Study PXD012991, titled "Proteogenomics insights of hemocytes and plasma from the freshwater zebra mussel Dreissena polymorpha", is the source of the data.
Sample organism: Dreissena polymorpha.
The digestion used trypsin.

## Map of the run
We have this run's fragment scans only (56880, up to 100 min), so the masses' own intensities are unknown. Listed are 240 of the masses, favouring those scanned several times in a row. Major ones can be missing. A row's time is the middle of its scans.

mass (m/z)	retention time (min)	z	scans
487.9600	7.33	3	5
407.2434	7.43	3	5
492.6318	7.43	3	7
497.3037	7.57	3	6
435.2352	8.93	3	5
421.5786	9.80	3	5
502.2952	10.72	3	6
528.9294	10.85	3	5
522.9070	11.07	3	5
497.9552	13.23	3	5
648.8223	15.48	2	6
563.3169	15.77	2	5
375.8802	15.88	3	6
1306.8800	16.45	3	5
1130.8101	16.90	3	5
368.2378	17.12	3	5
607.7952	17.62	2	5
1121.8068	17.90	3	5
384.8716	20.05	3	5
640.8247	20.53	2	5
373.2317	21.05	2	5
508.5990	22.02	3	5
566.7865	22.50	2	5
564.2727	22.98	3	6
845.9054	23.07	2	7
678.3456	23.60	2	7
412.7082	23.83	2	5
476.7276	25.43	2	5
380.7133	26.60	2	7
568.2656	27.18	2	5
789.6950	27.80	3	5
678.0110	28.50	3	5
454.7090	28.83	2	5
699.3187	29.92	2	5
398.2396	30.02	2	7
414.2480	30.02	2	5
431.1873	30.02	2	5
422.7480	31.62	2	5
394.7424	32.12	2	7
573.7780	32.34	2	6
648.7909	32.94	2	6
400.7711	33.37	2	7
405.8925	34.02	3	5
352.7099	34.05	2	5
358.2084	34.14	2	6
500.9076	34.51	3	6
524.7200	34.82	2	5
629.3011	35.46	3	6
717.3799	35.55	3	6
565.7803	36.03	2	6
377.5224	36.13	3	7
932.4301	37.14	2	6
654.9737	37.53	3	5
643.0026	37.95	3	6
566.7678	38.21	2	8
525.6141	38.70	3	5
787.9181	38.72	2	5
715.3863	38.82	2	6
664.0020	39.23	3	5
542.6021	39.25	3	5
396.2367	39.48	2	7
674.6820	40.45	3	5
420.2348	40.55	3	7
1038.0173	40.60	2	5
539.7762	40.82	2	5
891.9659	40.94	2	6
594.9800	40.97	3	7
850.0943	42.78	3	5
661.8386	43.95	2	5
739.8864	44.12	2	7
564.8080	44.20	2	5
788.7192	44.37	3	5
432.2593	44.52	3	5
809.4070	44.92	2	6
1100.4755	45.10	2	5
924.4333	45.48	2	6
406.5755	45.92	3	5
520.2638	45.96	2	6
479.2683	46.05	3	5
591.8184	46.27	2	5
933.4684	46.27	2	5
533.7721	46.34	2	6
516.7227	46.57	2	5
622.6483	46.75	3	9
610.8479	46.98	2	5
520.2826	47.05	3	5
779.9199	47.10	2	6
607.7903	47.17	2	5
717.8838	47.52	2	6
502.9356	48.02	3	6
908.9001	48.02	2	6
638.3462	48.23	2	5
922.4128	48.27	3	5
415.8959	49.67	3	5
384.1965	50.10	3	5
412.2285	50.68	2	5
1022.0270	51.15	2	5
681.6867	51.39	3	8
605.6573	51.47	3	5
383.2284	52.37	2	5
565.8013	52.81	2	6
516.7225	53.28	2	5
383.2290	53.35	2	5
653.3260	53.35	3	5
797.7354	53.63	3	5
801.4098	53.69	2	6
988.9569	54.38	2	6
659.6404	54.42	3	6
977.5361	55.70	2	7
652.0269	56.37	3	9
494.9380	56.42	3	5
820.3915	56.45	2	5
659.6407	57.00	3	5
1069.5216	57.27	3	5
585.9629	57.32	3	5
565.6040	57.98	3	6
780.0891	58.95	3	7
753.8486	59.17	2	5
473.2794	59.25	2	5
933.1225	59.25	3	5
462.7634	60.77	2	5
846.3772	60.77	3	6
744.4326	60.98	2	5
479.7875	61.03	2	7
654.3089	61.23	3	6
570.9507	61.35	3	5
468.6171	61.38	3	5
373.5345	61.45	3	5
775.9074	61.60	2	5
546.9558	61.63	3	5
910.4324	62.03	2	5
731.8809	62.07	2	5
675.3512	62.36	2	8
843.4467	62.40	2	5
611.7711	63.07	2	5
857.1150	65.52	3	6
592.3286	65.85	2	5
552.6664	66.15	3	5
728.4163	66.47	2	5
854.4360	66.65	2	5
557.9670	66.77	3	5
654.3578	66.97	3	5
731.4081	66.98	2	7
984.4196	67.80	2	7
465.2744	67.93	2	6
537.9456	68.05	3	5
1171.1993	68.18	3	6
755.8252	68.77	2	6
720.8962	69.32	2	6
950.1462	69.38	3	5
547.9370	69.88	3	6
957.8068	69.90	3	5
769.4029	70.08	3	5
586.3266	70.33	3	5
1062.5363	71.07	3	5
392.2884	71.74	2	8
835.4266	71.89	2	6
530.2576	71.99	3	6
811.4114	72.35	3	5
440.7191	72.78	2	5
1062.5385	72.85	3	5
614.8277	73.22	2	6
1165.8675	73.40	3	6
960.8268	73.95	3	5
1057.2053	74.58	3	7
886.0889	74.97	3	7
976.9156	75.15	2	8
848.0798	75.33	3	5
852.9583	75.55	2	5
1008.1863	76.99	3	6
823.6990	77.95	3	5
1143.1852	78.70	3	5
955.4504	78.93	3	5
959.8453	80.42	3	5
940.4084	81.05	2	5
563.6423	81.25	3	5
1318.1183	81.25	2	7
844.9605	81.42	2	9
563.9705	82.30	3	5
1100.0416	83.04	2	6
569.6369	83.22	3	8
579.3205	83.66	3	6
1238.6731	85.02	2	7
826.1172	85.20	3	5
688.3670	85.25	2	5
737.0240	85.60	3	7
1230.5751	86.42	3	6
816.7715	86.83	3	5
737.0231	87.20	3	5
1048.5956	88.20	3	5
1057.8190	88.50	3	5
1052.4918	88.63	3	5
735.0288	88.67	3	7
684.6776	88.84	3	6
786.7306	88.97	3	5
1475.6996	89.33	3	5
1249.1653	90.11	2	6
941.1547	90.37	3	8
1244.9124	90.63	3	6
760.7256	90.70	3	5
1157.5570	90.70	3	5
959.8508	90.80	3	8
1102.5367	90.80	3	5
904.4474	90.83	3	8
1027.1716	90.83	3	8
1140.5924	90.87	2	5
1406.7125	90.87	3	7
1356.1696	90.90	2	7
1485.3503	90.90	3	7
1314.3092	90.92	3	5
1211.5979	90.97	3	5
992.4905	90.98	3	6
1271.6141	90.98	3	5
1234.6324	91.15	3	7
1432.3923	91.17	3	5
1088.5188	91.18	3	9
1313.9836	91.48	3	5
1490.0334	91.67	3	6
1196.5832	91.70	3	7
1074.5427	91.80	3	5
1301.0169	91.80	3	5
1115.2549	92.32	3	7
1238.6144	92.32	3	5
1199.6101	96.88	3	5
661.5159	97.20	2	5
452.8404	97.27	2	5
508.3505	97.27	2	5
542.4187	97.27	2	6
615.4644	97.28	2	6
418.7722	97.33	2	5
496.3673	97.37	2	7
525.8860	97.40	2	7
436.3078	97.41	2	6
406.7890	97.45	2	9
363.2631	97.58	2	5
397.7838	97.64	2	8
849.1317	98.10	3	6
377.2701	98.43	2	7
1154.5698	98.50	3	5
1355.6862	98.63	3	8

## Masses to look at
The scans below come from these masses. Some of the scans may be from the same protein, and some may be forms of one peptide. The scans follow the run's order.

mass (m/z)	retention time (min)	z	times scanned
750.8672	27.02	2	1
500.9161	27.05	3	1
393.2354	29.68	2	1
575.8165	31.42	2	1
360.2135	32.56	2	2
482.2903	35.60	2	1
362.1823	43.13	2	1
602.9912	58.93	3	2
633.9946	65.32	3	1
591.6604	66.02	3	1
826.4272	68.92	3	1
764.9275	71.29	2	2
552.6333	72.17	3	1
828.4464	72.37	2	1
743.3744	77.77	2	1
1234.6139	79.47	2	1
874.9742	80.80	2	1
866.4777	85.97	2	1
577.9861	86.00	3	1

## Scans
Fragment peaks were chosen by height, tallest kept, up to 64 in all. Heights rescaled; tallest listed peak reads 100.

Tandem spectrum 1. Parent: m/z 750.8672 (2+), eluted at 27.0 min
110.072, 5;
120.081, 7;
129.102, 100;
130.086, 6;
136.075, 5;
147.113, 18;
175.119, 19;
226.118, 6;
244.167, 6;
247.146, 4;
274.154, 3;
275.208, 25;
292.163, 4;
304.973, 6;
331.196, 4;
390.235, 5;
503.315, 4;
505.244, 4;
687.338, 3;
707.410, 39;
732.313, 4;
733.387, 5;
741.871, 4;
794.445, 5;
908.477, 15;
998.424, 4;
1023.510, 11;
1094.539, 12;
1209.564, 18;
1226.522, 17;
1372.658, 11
Top candidate: KYDADNSGFLDKK
Estimated probability: 99%
Matched peaks: 120.081 is imm. F, 129.102 is y1-H2O, 130.086 is y1-NH3, 136.075 is imm. Y, 147.113 is y1, 274.154 is b2-H2O, 275.208 is y2, 292.163 is b2, 390.235 is y3, 503.315 is y4, 707.410 is y6, 741.871 is p-H2O(2+), 794.445 is y7, 908.477 is y8, 998.424 is b9, 1023.510 is y9, 1094.539 is y10, 1209.564 is y11, 1226.522 is b11, 1372.658 is y12

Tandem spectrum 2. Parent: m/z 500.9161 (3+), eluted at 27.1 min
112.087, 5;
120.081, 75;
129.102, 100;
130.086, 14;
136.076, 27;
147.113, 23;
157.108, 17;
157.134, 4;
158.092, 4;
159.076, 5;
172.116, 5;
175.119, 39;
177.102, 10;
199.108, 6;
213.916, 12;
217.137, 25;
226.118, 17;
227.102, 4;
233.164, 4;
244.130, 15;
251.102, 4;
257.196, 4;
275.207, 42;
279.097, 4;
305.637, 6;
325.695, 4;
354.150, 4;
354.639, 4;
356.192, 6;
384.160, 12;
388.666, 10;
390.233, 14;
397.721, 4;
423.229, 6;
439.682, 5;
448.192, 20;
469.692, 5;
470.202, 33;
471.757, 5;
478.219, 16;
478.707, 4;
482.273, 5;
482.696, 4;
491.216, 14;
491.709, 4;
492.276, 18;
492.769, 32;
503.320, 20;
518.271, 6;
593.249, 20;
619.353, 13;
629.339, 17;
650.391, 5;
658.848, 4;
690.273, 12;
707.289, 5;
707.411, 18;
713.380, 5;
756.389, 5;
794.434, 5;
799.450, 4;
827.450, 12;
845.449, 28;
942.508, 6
The same neutral mass as scan 1, in a different charge state and at about the same time. Recurring here: that scan's y1, y2, y3, y4, y6 and y7.
Top candidate: KYDADNSGFLDKK
Estimated probability: 95%
Matched peaks: 120.081 is imm. F, 129.102 is y1-H2O, 130.086 is y1-NH3, 136.076 is imm. Y, 147.113 is y1, 257.196 is y2-H2O, 275.207 is y2, 325.695 is y5(2+), 354.150 is b6(2+), 388.666 is b7-H2O(2+), 390.233 is y3, 397.721 is y7(2+), 478.219 is b4, 503.320 is y4, 593.249 is b5, 650.391 is y5, 690.273 is b6-NH3, 707.289 is b6, 707.411 is y6, 794.434 is y7
Probable second peptide in the scan: RPEVFPTR, 2+, precursor 501.28. Ions: 175.119 is y1, 482.273 is b4, 619.353 is y5, 629.339 is b5, 845.449 is y7

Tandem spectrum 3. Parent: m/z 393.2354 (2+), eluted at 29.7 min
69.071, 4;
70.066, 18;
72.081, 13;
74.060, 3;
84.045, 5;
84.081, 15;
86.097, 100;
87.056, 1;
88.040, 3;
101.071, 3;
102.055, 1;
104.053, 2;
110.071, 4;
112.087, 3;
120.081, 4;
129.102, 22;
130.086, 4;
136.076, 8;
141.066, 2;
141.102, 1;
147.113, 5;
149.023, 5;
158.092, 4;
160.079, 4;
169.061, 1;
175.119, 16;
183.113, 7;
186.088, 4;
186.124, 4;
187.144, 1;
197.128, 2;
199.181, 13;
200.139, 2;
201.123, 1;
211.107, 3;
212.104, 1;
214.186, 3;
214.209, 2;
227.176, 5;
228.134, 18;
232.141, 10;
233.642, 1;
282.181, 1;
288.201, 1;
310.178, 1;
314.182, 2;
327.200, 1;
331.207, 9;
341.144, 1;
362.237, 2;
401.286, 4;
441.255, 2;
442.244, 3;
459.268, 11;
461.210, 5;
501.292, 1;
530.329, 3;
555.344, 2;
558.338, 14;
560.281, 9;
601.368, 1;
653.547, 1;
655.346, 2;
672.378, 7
Top candidate: INVQVGR
Estimated probability: 99%
Matched peaks: 72.081 is imm. V, 84.045 is imm. Q-NH3, 86.097 is imm. L/I, 87.056 is imm. N, 101.071 is imm. Q, 112.087 is imm. R-NH3, 158.092 is y1-NH3, 175.119 is y1, 200.139 is a2, 211.107 is b2-NH3, 228.134 is b2, 232.141 is y2, 310.178 is b3-NH3, 314.182 is y3-NH3, 327.200 is b3, 331.207 is y3, 441.255 is y4-H2O, 442.244 is y4-NH3, 459.268 is y4, 558.338 is y5, 655.346 is y6-NH3, 672.378 is y6

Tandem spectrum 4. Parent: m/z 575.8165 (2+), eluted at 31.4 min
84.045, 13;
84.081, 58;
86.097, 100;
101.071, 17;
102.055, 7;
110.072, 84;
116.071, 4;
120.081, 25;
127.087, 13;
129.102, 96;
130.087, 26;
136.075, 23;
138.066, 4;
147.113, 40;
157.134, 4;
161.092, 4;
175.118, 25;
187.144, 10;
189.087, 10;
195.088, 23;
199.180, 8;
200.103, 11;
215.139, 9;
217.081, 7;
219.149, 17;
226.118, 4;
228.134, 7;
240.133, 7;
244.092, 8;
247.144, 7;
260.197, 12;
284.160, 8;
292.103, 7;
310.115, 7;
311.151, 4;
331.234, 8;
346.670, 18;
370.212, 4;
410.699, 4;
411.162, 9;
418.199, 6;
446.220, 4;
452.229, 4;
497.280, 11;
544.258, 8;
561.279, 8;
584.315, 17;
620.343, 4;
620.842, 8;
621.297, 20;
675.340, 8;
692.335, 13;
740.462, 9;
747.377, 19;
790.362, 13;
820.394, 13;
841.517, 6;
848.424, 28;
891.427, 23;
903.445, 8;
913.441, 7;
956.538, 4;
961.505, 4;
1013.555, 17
Top candidate: HGDTPLAQAIK
Estimated probability: 99%
Matched peaks: 84.045 is imm. Q-NH3, 84.081 is imm. K-NH3, 86.097 is imm. L/I, 101.071 is imm. Q, 110.072 is imm. H, 129.102 is y1-H2O, 130.087 is y1-NH3, 147.113 is y1, 189.087 is int(DT-CO), 195.088 is b2, 200.103 is int(AQ), 217.081 is int(DT), 260.197 is y2, 292.103 is b3-H2O, 310.115 is b3, 311.151 is b6(2+), 331.234 is y3, 346.670 is b7(2+), 410.699 is b8(2+), 411.162 is b4, 446.220 is b9(2+), 621.297 is b6, 692.335 is b7, 740.462 is y7, 820.394 is b8, 841.517 is y8, 891.427 is b9, 956.538 is y9, 1013.555 is y10

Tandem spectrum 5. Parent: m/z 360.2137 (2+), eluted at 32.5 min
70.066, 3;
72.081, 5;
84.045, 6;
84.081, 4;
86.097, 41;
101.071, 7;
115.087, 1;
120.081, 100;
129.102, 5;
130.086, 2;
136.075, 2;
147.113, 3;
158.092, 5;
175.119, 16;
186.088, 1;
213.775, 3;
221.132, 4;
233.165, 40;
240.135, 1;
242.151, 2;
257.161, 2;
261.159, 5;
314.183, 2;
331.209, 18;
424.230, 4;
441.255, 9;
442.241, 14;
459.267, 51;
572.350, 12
Top candidate: FLGGAVR
Estimated probability: 50%
Runners-up: anything else - 50%
Matched peaks: 72.081 is imm. V, 86.097 is imm. L/I, 120.081 is imm. F, 158.092 is y1-NH3, 175.119 is y1, 186.088 is int(GGA), 233.165 is a2, 257.161 is y2-NH3, 261.159 is b2, 442.241 is y5-NH3, 459.267 is y5, 572.350 is y6

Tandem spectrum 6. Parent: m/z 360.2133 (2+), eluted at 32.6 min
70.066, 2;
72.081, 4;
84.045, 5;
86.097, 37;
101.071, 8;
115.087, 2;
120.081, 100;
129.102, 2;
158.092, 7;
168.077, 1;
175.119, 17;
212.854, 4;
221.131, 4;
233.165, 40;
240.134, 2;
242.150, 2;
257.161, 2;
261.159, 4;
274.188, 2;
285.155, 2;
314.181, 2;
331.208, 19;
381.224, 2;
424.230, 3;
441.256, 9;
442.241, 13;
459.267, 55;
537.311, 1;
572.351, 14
Top candidate: FLGGAVR
Estimated probability: 70%
Runners-up: anything else - 30%
Matched peaks: 72.081 is imm. V, 86.097 is imm. L/I, 120.081 is imm. F, 158.092 is y1-NH3, 175.119 is y1, 233.165 is a2, 257.161 is y2-NH3, 261.159 is b2, 274.188 is y2, 285.155 is int(GGAV), 442.241 is y5-NH3, 459.267 is y5, 572.351 is y6

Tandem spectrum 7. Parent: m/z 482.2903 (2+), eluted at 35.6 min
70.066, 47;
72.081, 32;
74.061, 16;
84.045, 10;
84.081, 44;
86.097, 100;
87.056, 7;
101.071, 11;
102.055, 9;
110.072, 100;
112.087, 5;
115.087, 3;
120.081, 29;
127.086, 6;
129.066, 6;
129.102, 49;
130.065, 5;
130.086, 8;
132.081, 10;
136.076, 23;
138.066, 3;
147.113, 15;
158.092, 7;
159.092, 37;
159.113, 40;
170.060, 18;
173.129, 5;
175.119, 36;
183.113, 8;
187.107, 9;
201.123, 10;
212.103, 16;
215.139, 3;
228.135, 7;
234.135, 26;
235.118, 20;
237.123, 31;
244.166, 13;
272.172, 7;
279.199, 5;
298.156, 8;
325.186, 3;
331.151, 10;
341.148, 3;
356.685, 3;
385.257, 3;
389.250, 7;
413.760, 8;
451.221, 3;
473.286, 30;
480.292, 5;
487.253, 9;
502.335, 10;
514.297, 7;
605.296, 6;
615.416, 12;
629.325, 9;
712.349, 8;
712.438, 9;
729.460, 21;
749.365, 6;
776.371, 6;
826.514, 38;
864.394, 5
Top candidate: HPNIITLR
Estimated probability: 99%
Matched peaks: 70.066 is imm. P, 74.061 is imm. T, 86.097 is imm. L/I, 87.056 is imm. N, 110.072 is imm. H, 112.087 is imm. R-NH3, 158.092 is y1-NH3, 175.119 is y1, 212.103 is int(PN), 215.139 is int(IT), 228.135 is int(NI), 235.118 is b2, 325.186 is int(PNI), 331.151 is b3-H2O, 389.250 is y3, 413.760 is y7(2+), 473.286 is p-H2O(2+), 502.335 is y4, 615.416 is y5, 712.438 is y6-NH3, 729.460 is y6, 826.514 is y7

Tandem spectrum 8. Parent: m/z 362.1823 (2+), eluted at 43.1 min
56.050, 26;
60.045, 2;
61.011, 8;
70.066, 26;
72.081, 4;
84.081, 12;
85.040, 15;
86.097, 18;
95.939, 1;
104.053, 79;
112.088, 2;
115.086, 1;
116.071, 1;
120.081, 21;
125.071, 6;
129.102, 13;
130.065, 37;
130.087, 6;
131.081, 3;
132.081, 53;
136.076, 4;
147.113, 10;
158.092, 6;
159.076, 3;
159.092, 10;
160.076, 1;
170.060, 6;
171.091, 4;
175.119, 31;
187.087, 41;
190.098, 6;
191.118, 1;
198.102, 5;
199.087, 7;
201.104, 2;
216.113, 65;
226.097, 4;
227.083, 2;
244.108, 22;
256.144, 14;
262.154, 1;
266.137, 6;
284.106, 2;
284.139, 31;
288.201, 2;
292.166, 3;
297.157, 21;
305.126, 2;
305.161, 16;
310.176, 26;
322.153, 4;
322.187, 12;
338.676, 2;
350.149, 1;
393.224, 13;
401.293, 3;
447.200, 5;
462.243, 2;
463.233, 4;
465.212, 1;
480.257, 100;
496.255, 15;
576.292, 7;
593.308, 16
Top candidate: none found

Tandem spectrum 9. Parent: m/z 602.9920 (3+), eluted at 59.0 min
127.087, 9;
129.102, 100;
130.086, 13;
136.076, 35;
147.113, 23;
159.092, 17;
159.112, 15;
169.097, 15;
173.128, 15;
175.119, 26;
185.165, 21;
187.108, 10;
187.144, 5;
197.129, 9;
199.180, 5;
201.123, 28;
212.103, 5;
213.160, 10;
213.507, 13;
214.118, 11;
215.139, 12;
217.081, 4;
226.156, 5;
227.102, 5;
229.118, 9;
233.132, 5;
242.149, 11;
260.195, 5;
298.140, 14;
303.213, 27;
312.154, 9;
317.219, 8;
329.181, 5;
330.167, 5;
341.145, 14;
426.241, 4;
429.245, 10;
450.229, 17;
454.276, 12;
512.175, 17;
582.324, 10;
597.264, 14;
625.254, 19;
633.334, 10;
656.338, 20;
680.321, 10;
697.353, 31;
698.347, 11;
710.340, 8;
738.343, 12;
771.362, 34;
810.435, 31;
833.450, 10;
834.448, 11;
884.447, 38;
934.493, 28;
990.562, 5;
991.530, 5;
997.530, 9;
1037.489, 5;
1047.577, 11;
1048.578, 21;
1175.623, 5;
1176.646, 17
Top candidate: DLKPENILLDSDGHIK
Estimated probability: 99%
Matched peaks: 129.102 is y1-H2O, 130.086 is y1-NH3, 147.113 is y1, 201.123 is a2, 229.118 is b2, 260.195 is y2, 341.145 is int(PEN), 454.276 is y4, 656.338 is y6, 680.321 is b6-NH3, 697.353 is b6, 771.362 is y7, 810.435 is b7, 884.447 is y8, 997.530 is y9

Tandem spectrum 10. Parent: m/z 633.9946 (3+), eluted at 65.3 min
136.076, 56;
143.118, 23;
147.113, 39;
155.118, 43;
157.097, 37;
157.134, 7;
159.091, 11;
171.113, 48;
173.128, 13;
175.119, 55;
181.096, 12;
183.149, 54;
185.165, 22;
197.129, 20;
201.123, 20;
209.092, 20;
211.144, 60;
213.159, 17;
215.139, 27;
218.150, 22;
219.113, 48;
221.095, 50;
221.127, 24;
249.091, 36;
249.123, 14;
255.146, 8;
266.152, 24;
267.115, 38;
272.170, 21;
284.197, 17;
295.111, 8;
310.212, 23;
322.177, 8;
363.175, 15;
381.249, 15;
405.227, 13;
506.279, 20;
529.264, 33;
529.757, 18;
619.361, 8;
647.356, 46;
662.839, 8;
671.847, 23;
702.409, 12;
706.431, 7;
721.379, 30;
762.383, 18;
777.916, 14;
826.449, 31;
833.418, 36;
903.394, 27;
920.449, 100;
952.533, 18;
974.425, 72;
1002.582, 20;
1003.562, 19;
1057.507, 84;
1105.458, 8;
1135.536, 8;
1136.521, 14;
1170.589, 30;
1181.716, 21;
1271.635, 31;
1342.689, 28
Top candidate: M[+15.9949]TPLVATLHSADLEMVR
Estimated probability: 99%
Matched peaks: 175.119 is y1, 221.095 is a2, 249.091 is b2, 284.197 is int(LVA), 310.212 is int(PLV), 381.249 is int(PLVA), 405.227 is y3, 529.264 is y9(2+), 647.356 is y5, 662.839 is y12-H2O(2+), 671.847 is y12(2+), 721.379 is y13(2+), 762.383 is y6, 777.916 is y14(2+), 826.449 is y15(2+), 833.418 is y7, 920.449 is y8, 1003.562 is b10-CH4SO, 1057.507 is y9, 1170.589 is y10, 1271.635 is y11, 1342.689 is y12

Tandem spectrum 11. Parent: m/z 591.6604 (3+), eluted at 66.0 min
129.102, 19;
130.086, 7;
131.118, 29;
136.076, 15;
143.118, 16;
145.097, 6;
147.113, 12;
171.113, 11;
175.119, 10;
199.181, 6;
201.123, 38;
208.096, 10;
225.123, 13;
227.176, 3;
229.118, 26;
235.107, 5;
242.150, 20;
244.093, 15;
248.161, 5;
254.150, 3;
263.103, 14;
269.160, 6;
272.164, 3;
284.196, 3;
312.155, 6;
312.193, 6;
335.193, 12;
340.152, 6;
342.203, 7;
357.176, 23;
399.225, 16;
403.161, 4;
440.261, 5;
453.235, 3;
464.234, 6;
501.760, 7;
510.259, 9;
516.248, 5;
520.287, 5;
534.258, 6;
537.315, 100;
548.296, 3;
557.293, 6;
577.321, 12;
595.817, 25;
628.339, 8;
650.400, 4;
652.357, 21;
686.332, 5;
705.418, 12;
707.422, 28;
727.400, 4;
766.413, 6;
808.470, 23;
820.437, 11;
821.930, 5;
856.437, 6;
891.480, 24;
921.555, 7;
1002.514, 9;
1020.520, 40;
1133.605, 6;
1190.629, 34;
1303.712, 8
Top candidate: LQDILGIEADKLESTK
Estimated probability: 99%
Matched peaks: 129.102 is y1-H2O, 130.086 is y1-NH3, 147.113 is y1, 225.123 is b2-NH3, 242.150 is b2, 248.161 is y2, 284.196 is int(ILG), 335.193 is y3, 340.152 is b3-NH3, 342.203 is int(DIL), 357.176 is b3, 399.225 is int(DILG), 453.235 is b4-NH3, 464.234 is y4, 501.760 is y9-H2O(2+), 577.321 is y5, 595.817 is y11(2+), 652.357 is y12(2+), 705.418 is y6, 766.413 is y14(2+), 820.437 is y7, 821.930 is y15-NH3(2+), 891.480 is y8, 1002.514 is y9-H2O, 1020.520 is y9, 1133.605 is y10, 1190.629 is y11, 1303.712 is y12
Probable second peptide in the scan: FDLTGIPPAPR, 2+, precursor 592.33. Ions: 175.119 is y1, 263.103 is b2, 440.261 is y4, 534.258 is b5, 537.315 is y5, 650.400 is y6, 707.422 is y7, 808.470 is y8, 921.555 is y9

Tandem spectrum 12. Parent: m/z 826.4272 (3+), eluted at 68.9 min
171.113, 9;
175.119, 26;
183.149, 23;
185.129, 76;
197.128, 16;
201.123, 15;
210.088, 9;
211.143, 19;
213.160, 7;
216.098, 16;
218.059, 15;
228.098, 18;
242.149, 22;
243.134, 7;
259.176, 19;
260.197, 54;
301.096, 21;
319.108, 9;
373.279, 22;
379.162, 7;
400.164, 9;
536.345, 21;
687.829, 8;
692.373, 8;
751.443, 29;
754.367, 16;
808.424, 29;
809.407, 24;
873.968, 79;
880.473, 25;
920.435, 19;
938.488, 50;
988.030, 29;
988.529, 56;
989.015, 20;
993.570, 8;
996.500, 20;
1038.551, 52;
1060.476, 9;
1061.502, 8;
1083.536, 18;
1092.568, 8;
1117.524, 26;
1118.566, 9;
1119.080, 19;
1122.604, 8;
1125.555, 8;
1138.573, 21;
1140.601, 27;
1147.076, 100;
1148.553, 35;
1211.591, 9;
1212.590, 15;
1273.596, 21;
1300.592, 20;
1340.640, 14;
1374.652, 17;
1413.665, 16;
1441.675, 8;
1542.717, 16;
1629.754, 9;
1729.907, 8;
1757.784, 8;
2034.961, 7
Top candidate: AIGC[+57.0215]TVEPLREEEIESQYILK
Estimated probability: 99%
Matched peaks: 171.113 is int(IG), 183.149 is int(PL-CO), 185.129 is b2, 201.123 is int(TV), 211.143 is int(PL), 216.098 is int(SQ), 218.059 is int(GC[+57.0215]), 242.149 is b3, 243.134 is int(EI), 260.197 is y2, 301.096 is int(GC[+57.0215]T-H2O), 319.108 is int(GC[+57.0215]T), 373.279 is y3, 379.162 is int(SQY), 536.345 is y4, 751.443 is y6, 873.968 is y14(2+), 880.473 is y7, 938.488 is y15(2+), 988.030 is y16(2+), 988.529 is y16(2+) 13C, 993.570 is y8, 1038.551 is y17(2+), 1118.566 is y18(2+), 1122.604 is y9, 1138.573 is y19-NH3(2+), 1147.076 is y19(2+), 1729.907 is y14-NH3

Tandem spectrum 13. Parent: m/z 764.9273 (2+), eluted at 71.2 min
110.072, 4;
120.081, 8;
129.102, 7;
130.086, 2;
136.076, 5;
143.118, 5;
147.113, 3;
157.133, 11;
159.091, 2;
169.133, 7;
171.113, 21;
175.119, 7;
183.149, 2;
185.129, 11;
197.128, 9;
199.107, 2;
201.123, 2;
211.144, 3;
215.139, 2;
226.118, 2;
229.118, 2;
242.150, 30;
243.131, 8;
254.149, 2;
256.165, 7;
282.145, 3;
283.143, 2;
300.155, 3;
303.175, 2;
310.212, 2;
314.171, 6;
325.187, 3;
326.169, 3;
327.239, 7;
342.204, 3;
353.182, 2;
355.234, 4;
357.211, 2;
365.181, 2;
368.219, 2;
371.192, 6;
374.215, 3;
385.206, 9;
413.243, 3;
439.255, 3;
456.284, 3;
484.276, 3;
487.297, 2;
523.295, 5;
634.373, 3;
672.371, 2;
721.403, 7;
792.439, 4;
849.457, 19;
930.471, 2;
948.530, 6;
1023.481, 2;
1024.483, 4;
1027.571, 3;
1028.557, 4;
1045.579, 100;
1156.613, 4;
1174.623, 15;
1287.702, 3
Top candidate: VAALEPVGASFLAQR
Estimated probability: 99%
Matched peaks: 120.081 is imm. F, 143.118 is a2, 157.133 is int(AL-CO), 169.133 is int(PV-CO), 171.113 is b2, 175.119 is y1, 185.129 is int(AL), 197.128 is int(PV), 242.150 is b3, 254.149 is int(PVG), 256.165 is int(AAL), 303.175 is y2, 314.171 is int(ALE), 325.187 is int(PVGA), 326.169 is int(EPV), 327.239 is a4, 355.234 is b4, 374.215 is y3, 385.206 is int(AALE), 439.255 is int(LEPV), 456.284 is a5, 484.276 is b5, 487.297 is y4, 523.295 is y10(2+), 634.373 is y5, 721.403 is y6, 792.439 is y7, 849.457 is y8, 948.530 is y9, 1027.571 is y10-H2O, 1028.557 is y10-NH3, 1045.579 is y10, 1156.613 is y11-H2O, 1174.623 is y11, 1287.702 is y12

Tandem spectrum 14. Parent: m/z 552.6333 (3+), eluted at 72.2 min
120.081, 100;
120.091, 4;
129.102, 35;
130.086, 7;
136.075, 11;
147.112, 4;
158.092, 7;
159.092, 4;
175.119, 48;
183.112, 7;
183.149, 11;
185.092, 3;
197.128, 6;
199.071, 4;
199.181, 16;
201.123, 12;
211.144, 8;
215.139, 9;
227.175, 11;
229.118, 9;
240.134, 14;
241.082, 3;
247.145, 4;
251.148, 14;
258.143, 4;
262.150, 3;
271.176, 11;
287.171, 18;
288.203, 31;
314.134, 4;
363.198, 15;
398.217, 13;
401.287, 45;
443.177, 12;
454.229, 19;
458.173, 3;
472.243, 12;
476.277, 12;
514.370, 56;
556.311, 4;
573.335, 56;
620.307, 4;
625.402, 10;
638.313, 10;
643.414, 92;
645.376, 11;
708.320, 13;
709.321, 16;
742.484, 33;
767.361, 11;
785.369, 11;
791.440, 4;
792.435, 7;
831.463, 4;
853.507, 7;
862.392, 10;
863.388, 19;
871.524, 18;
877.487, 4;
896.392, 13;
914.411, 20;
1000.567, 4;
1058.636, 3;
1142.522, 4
Top candidate: EKVDPSEEVEILLR
Estimated probability: 99%
Matched peaks: 158.092 is y1-NH3, 175.119 is y1, 185.092 is int(PS), 199.181 is int(IL-CO), 201.123 is int(EV-CO), 227.175 is int(IL), 229.118 is int(EV), 240.134 is b2-H2O, 258.143 is b2, 271.176 is y2-NH3, 288.203 is y2, 314.134 is int(PSE), 401.287 is y3, 443.177 is int(PSEE), 454.229 is b4-H2O, 472.243 is b4, 514.370 is y4, 625.402 is y5-H2O, 638.313 is b6-H2O, 643.414 is y5, 742.484 is y6, 767.361 is b7-H2O, 785.369 is b7, 853.507 is y7-H2O, 871.524 is y7, 896.392 is b8-H2O, 914.411 is b8, 1000.567 is y8, 1142.522 is b10

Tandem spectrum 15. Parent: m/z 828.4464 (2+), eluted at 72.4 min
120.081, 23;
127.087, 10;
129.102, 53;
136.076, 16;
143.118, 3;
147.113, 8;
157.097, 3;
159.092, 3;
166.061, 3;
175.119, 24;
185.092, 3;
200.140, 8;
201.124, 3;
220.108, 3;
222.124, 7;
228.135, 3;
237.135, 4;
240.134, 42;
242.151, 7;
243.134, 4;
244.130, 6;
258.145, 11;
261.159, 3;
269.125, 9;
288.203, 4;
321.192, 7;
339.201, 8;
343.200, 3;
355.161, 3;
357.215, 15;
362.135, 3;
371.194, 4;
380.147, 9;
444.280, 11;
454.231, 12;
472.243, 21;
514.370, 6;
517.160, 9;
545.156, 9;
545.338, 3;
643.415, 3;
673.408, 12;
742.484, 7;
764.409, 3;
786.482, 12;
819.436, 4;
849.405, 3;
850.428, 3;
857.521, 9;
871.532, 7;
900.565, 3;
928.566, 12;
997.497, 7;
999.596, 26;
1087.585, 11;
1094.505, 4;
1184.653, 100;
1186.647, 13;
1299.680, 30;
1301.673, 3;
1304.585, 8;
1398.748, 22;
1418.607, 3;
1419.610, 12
Same neutral mass as scan 14, at another charge and at about the same time. Shared peaks include that scan's b2, b4, y1, y2, y4, y5, y6 and y7.
Top candidate: EKVDPSEEVEILLR
Estimated probability: 99%
Matched peaks: 157.097 is int(PS-CO), 175.119 is y1, 185.092 is int(PS), 240.134 is b2-H2O, 243.134 is int(EI), 258.145 is b2, 288.203 is y2, 339.201 is b3-H2O, 343.200 is int(KVD), 357.215 is b3, 454.231 is b4-H2O, 472.243 is b4, 514.370 is y4, 643.415 is y5, 742.484 is y6, 819.436 is p-H2O(2+), 871.532 is y7, 1184.653 is y10, 1299.680 is y11, 1398.748 is y12

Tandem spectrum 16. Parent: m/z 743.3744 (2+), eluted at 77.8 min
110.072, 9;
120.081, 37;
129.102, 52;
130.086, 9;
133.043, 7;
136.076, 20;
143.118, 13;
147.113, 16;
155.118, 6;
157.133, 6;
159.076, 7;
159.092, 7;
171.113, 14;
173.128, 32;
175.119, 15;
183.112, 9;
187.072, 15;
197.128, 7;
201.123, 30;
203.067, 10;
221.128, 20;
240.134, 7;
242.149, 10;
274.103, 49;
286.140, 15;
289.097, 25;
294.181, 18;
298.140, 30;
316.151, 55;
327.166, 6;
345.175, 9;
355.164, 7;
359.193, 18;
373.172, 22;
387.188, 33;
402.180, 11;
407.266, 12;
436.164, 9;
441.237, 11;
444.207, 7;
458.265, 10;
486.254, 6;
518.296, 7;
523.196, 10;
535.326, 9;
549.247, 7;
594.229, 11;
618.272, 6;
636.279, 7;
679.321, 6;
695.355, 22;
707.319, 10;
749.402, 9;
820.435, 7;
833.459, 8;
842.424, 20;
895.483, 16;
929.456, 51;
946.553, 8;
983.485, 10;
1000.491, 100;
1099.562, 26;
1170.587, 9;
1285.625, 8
Top candidate: LSDAVASFC[+57.0215]QIFK
Estimated probability: 99%
Matched peaks: 120.081 is imm. F, 129.102 is y1-H2O, 130.086 is y1-NH3, 133.043 is imm. C(cam), 143.118 is int(AV-CO), 147.113 is y1, 159.076 is int(AS), 171.113 is int(AV), 173.128 is a2, 183.112 is b2-H2O, 187.072 is int(DA), 201.123 is b2, 203.067 is int(SD), 242.149 is int(QI), 274.103 is int(SDA), 286.140 is int(DAV), 289.097 is int(C[+57.0215]Q), 294.181 is y2, 298.140 is b3-H2O, 316.151 is b3, 359.193 is a4, 373.172 is int(SDAV), 387.188 is b4, 402.180 is int(C[+57.0215]QI), 407.266 is y3, 436.164 is int(FC[+57.0215]Q), 486.254 is b5, 518.296 is y4-NH3, 523.196 is int(SFC[+57.0215]Q), 535.326 is y4, 549.247 is int(FC[+57.0215]QI), 695.355 is y5, 842.424 is y6, 929.456 is y7, 1000.491 is y8, 1099.562 is y9, 1285.625 is y11

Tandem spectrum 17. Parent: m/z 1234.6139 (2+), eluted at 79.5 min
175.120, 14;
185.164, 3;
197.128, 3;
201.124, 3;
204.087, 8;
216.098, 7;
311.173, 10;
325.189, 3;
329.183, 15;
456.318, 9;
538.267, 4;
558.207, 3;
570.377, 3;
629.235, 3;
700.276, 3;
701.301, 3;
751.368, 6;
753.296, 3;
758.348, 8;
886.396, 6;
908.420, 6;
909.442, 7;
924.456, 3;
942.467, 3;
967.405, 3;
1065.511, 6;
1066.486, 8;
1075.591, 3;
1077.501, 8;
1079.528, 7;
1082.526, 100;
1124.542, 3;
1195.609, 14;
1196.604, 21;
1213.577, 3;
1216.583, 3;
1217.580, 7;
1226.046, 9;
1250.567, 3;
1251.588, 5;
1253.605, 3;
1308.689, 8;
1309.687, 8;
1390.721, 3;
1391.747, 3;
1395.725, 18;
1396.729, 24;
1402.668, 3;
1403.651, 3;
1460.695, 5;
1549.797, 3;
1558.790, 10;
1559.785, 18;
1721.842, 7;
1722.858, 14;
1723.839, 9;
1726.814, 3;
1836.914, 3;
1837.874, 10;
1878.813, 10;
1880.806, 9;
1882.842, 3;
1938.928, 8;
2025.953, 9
Top candidate: ISQLSTDYYSLIPVQGYAYER picked at isotope +2
Estimated probability: 99%
Matched peaks: 175.120 is y1, 197.128 is int(PV), 201.124 is b2, 216.098 is int(SQ), 311.173 is b3-H2O, 325.189 is int(PVQ), 329.183 is b3, 538.267 is y4, 758.348 is y6, 886.396 is y7, 908.420 is b8, 1065.511 is y9-NH3, 1082.526 is y9, 1124.542 is y19-H2O(2+), 1195.609 is y10, 1196.604 is y10 13C, 1253.605 is b11-H2O, 1308.689 is y11, 1309.687 is y11 13C, 1395.725 is y12, 1396.729 is y12 13C, 1558.790 is y13, 1559.785 is y13 13C, 1721.842 is y14, 1722.858 is y14 13C, 1836.914 is y15

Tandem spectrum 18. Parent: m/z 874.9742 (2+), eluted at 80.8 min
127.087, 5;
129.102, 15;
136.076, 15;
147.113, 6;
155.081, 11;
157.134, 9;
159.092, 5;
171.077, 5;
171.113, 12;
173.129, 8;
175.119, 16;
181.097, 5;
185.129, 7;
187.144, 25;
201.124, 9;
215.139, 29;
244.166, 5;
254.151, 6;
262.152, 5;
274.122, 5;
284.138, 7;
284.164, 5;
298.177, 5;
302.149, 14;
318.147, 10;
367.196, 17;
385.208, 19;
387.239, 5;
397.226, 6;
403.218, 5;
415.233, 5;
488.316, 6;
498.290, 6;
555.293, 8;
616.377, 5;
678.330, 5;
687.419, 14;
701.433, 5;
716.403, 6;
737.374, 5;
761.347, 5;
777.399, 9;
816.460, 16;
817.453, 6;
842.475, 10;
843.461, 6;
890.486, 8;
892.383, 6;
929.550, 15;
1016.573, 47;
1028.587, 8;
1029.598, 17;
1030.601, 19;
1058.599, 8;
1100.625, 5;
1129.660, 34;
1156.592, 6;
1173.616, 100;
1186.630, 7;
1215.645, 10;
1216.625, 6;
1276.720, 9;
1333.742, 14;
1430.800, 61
Top candidate: LGM[+15.9949]PGFLSLEAQSLLR picked at isotope +1
Estimated probability: 99%
Matched peaks: 171.113 is b2, 175.119 is y1, 254.151 is b3-CH4SO, 302.149 is int(PGF), 318.147 is b3, 415.233 is int(PGFL), 488.316 is y4, 555.293 is b6-CH4SO, 616.377 is y5, 687.419 is y6, 816.460 is y7, 842.475 is p-CH4SO(2+), 929.550 is y8, 1016.573 is y9, 1129.660 is y10, 1276.720 is y11, 1333.742 is y12, 1430.800 is y13

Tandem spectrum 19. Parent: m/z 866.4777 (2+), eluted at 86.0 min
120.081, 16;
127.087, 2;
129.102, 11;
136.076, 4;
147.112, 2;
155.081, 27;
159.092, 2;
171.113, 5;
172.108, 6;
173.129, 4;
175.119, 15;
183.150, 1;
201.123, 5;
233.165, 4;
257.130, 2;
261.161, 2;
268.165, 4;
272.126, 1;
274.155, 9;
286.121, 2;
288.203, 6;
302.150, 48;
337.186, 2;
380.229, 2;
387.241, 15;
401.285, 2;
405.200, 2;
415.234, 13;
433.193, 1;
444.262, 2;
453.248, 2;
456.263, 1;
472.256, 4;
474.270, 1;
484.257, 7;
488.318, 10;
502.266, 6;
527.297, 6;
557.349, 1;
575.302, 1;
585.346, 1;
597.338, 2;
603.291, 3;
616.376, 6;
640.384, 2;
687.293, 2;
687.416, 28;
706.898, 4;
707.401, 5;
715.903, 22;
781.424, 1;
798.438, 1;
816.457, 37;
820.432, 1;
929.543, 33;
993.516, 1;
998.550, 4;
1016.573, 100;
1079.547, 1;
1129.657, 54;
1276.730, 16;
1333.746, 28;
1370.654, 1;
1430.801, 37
Top candidate: LGMPGFLSLEAQSLLR
Estimated probability: 99%
Matched peaks: 120.081 is imm. F, 127.087 is int(PG-CO), 155.081 is int(PG), 171.113 is b2, 173.129 is int(LS-CO), 175.119 is y1, 201.123 is int(LS), 233.165 is int(FL-CO), 261.161 is int(FL), 274.155 is a3, 286.121 is int(GMP), 288.203 is y2, 302.150 is b3, 401.285 is y3, 415.234 is int(PGFL), 433.193 is int(MPGF), 488.318 is y4, 502.266 is int(PGFLS), 575.302 is a6, 603.291 is b6, 616.376 is y5, 687.416 is y6, 706.898 is y13-H2O(2+), 707.401 is y13-H2O(2+) 13C, 715.903 is y13(2+), 781.424 is y14(2+), 816.457 is y7, 929.543 is y8, 1016.573 is y9, 1129.657 is y10, 1276.730 is y11, 1333.746 is y12, 1430.801 is y13

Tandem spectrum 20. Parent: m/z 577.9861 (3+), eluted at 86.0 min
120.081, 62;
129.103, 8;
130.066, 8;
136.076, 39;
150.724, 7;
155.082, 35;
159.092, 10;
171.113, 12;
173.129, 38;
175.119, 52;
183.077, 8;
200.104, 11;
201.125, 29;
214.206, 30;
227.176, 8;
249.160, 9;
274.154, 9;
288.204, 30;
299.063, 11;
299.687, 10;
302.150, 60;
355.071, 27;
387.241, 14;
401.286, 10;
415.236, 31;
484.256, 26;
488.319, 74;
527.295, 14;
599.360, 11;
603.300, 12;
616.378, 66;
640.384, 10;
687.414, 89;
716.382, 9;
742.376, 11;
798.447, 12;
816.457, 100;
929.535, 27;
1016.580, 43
The same neutral mass as scan 19, in a different charge state and at about the same time. Recurring here: that scan's y2, y3, y4, y5, y6, y7, y8 and y9.
Top candidate: LGMPGFLSLEAQSLLR
Estimated probability: 99%
Matched peaks: 120.081 is imm. F, 155.082 is int(PG), 171.113 is b2, 173.129 is int(LS-CO), 175.119 is y1, 200.104 is int(AQ), 201.125 is int(LS), 227.176 is int(LL), 274.154 is a3, 288.204 is y2, 299.687 is y5-H2O(2+), 302.150 is b3, 401.286 is y3, 415.236 is int(PGFL), 488.319 is y4, 599.360 is y5-NH3, 603.300 is b6, 616.378 is y5, 687.414 is y6, 716.382 is b7, 798.447 is y7-H2O, 816.457 is y7, 929.535 is y8, 1016.580 is y9

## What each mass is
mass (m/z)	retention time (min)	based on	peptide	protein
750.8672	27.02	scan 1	KYDADNSGFLDKK	EF-hand domain-containing protein (A0A9D4R020)
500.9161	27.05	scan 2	KYDADNSGFLDKK	EF-hand domain-containing protein (A0A9D4R020)
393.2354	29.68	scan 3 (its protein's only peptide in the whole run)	INVQVGR	ABC transporter domain-containing protein (A0A9D4CVX2) (rests on one peptide)
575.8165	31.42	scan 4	HGDTPLAQAIK	Poly [ADP-ribose] polymerase (A0A9D4R635)
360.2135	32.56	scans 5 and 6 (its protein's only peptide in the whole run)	FLGGAVR (uncertain)	Uncharacterized protein (A0A9D4S5G4), if the peptide is right (rests on one peptide)
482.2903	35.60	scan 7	HPNIITLR	Ribosomal protein S6 kinase (A0A9D4I1X2)
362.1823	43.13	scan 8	no label	-
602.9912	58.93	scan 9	DLKPENILLDSDGHIK	Ribosomal protein S6 kinase (A0A9D4I1X2)
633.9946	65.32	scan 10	M[+15.9949]TPLVATLHSADLEMVR	Poly [ADP-ribose] polymerase (A0A9D4R635)
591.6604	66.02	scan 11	LQDILGIEADKLESTK	Poly [ADP-ribose] polymerase (A0A9D4R635)
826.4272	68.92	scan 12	AIGC[+57.0215]TVEPLREEEIESQYILK	Poly [ADP-ribose] polymerase (A0A9D4R635)
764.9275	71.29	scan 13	VAALEPVGASFLAQR	Ribosomal protein S6 kinase (A0A9D4I1X2)
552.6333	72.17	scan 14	EKVDPSEEVEILLR	Ribosomal protein S6 kinase (A0A9D4I1X2)
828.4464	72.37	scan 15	EKVDPSEEVEILLR	Ribosomal protein S6 kinase (A0A9D4I1X2)
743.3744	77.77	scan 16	LSDAVASFC[+57.0215]QIFK	Poly [ADP-ribose] polymerase (A0A9D4R635)
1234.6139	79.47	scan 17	ISQLSTDYYSLIPVQGYAYER picked at isotope +2	Poly [ADP-ribose] polymerase (A0A9D4R635)
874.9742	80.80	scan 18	LGM[+15.9949]PGFLSLEAQSLLR picked at isotope +1	Ribosomal protein S6 kinase (A0A9D4I1X2)
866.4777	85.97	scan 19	LGMPGFLSLEAQSLLR	Ribosomal protein S6 kinase (A0A9D4I1X2)
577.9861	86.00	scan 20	LGMPGFLSLEAQSLLR	Ribosomal protein S6 kinase (A0A9D4I1X2)

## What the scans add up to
- Scans 4, 10, 11, 12, 16 and 17: 6 peptides of Poly [ADP-ribose] polymerase (DPMN_097140, A0A9D4R635). These scans cover residues 87-103, 331-341, 352-367, 489-501, 627-647 and 696-716 of its 903 residues.
- Scans 7, 9, 13, 14, 15, 18, 19 and 20: 5 peptides of Ribosomal protein S6 kinase (DPMN_046043, A0A9D4I1X2). These scans cover residues 185-200, 277-292, 450-463, 467-474 and 709-723 of its 735 residues.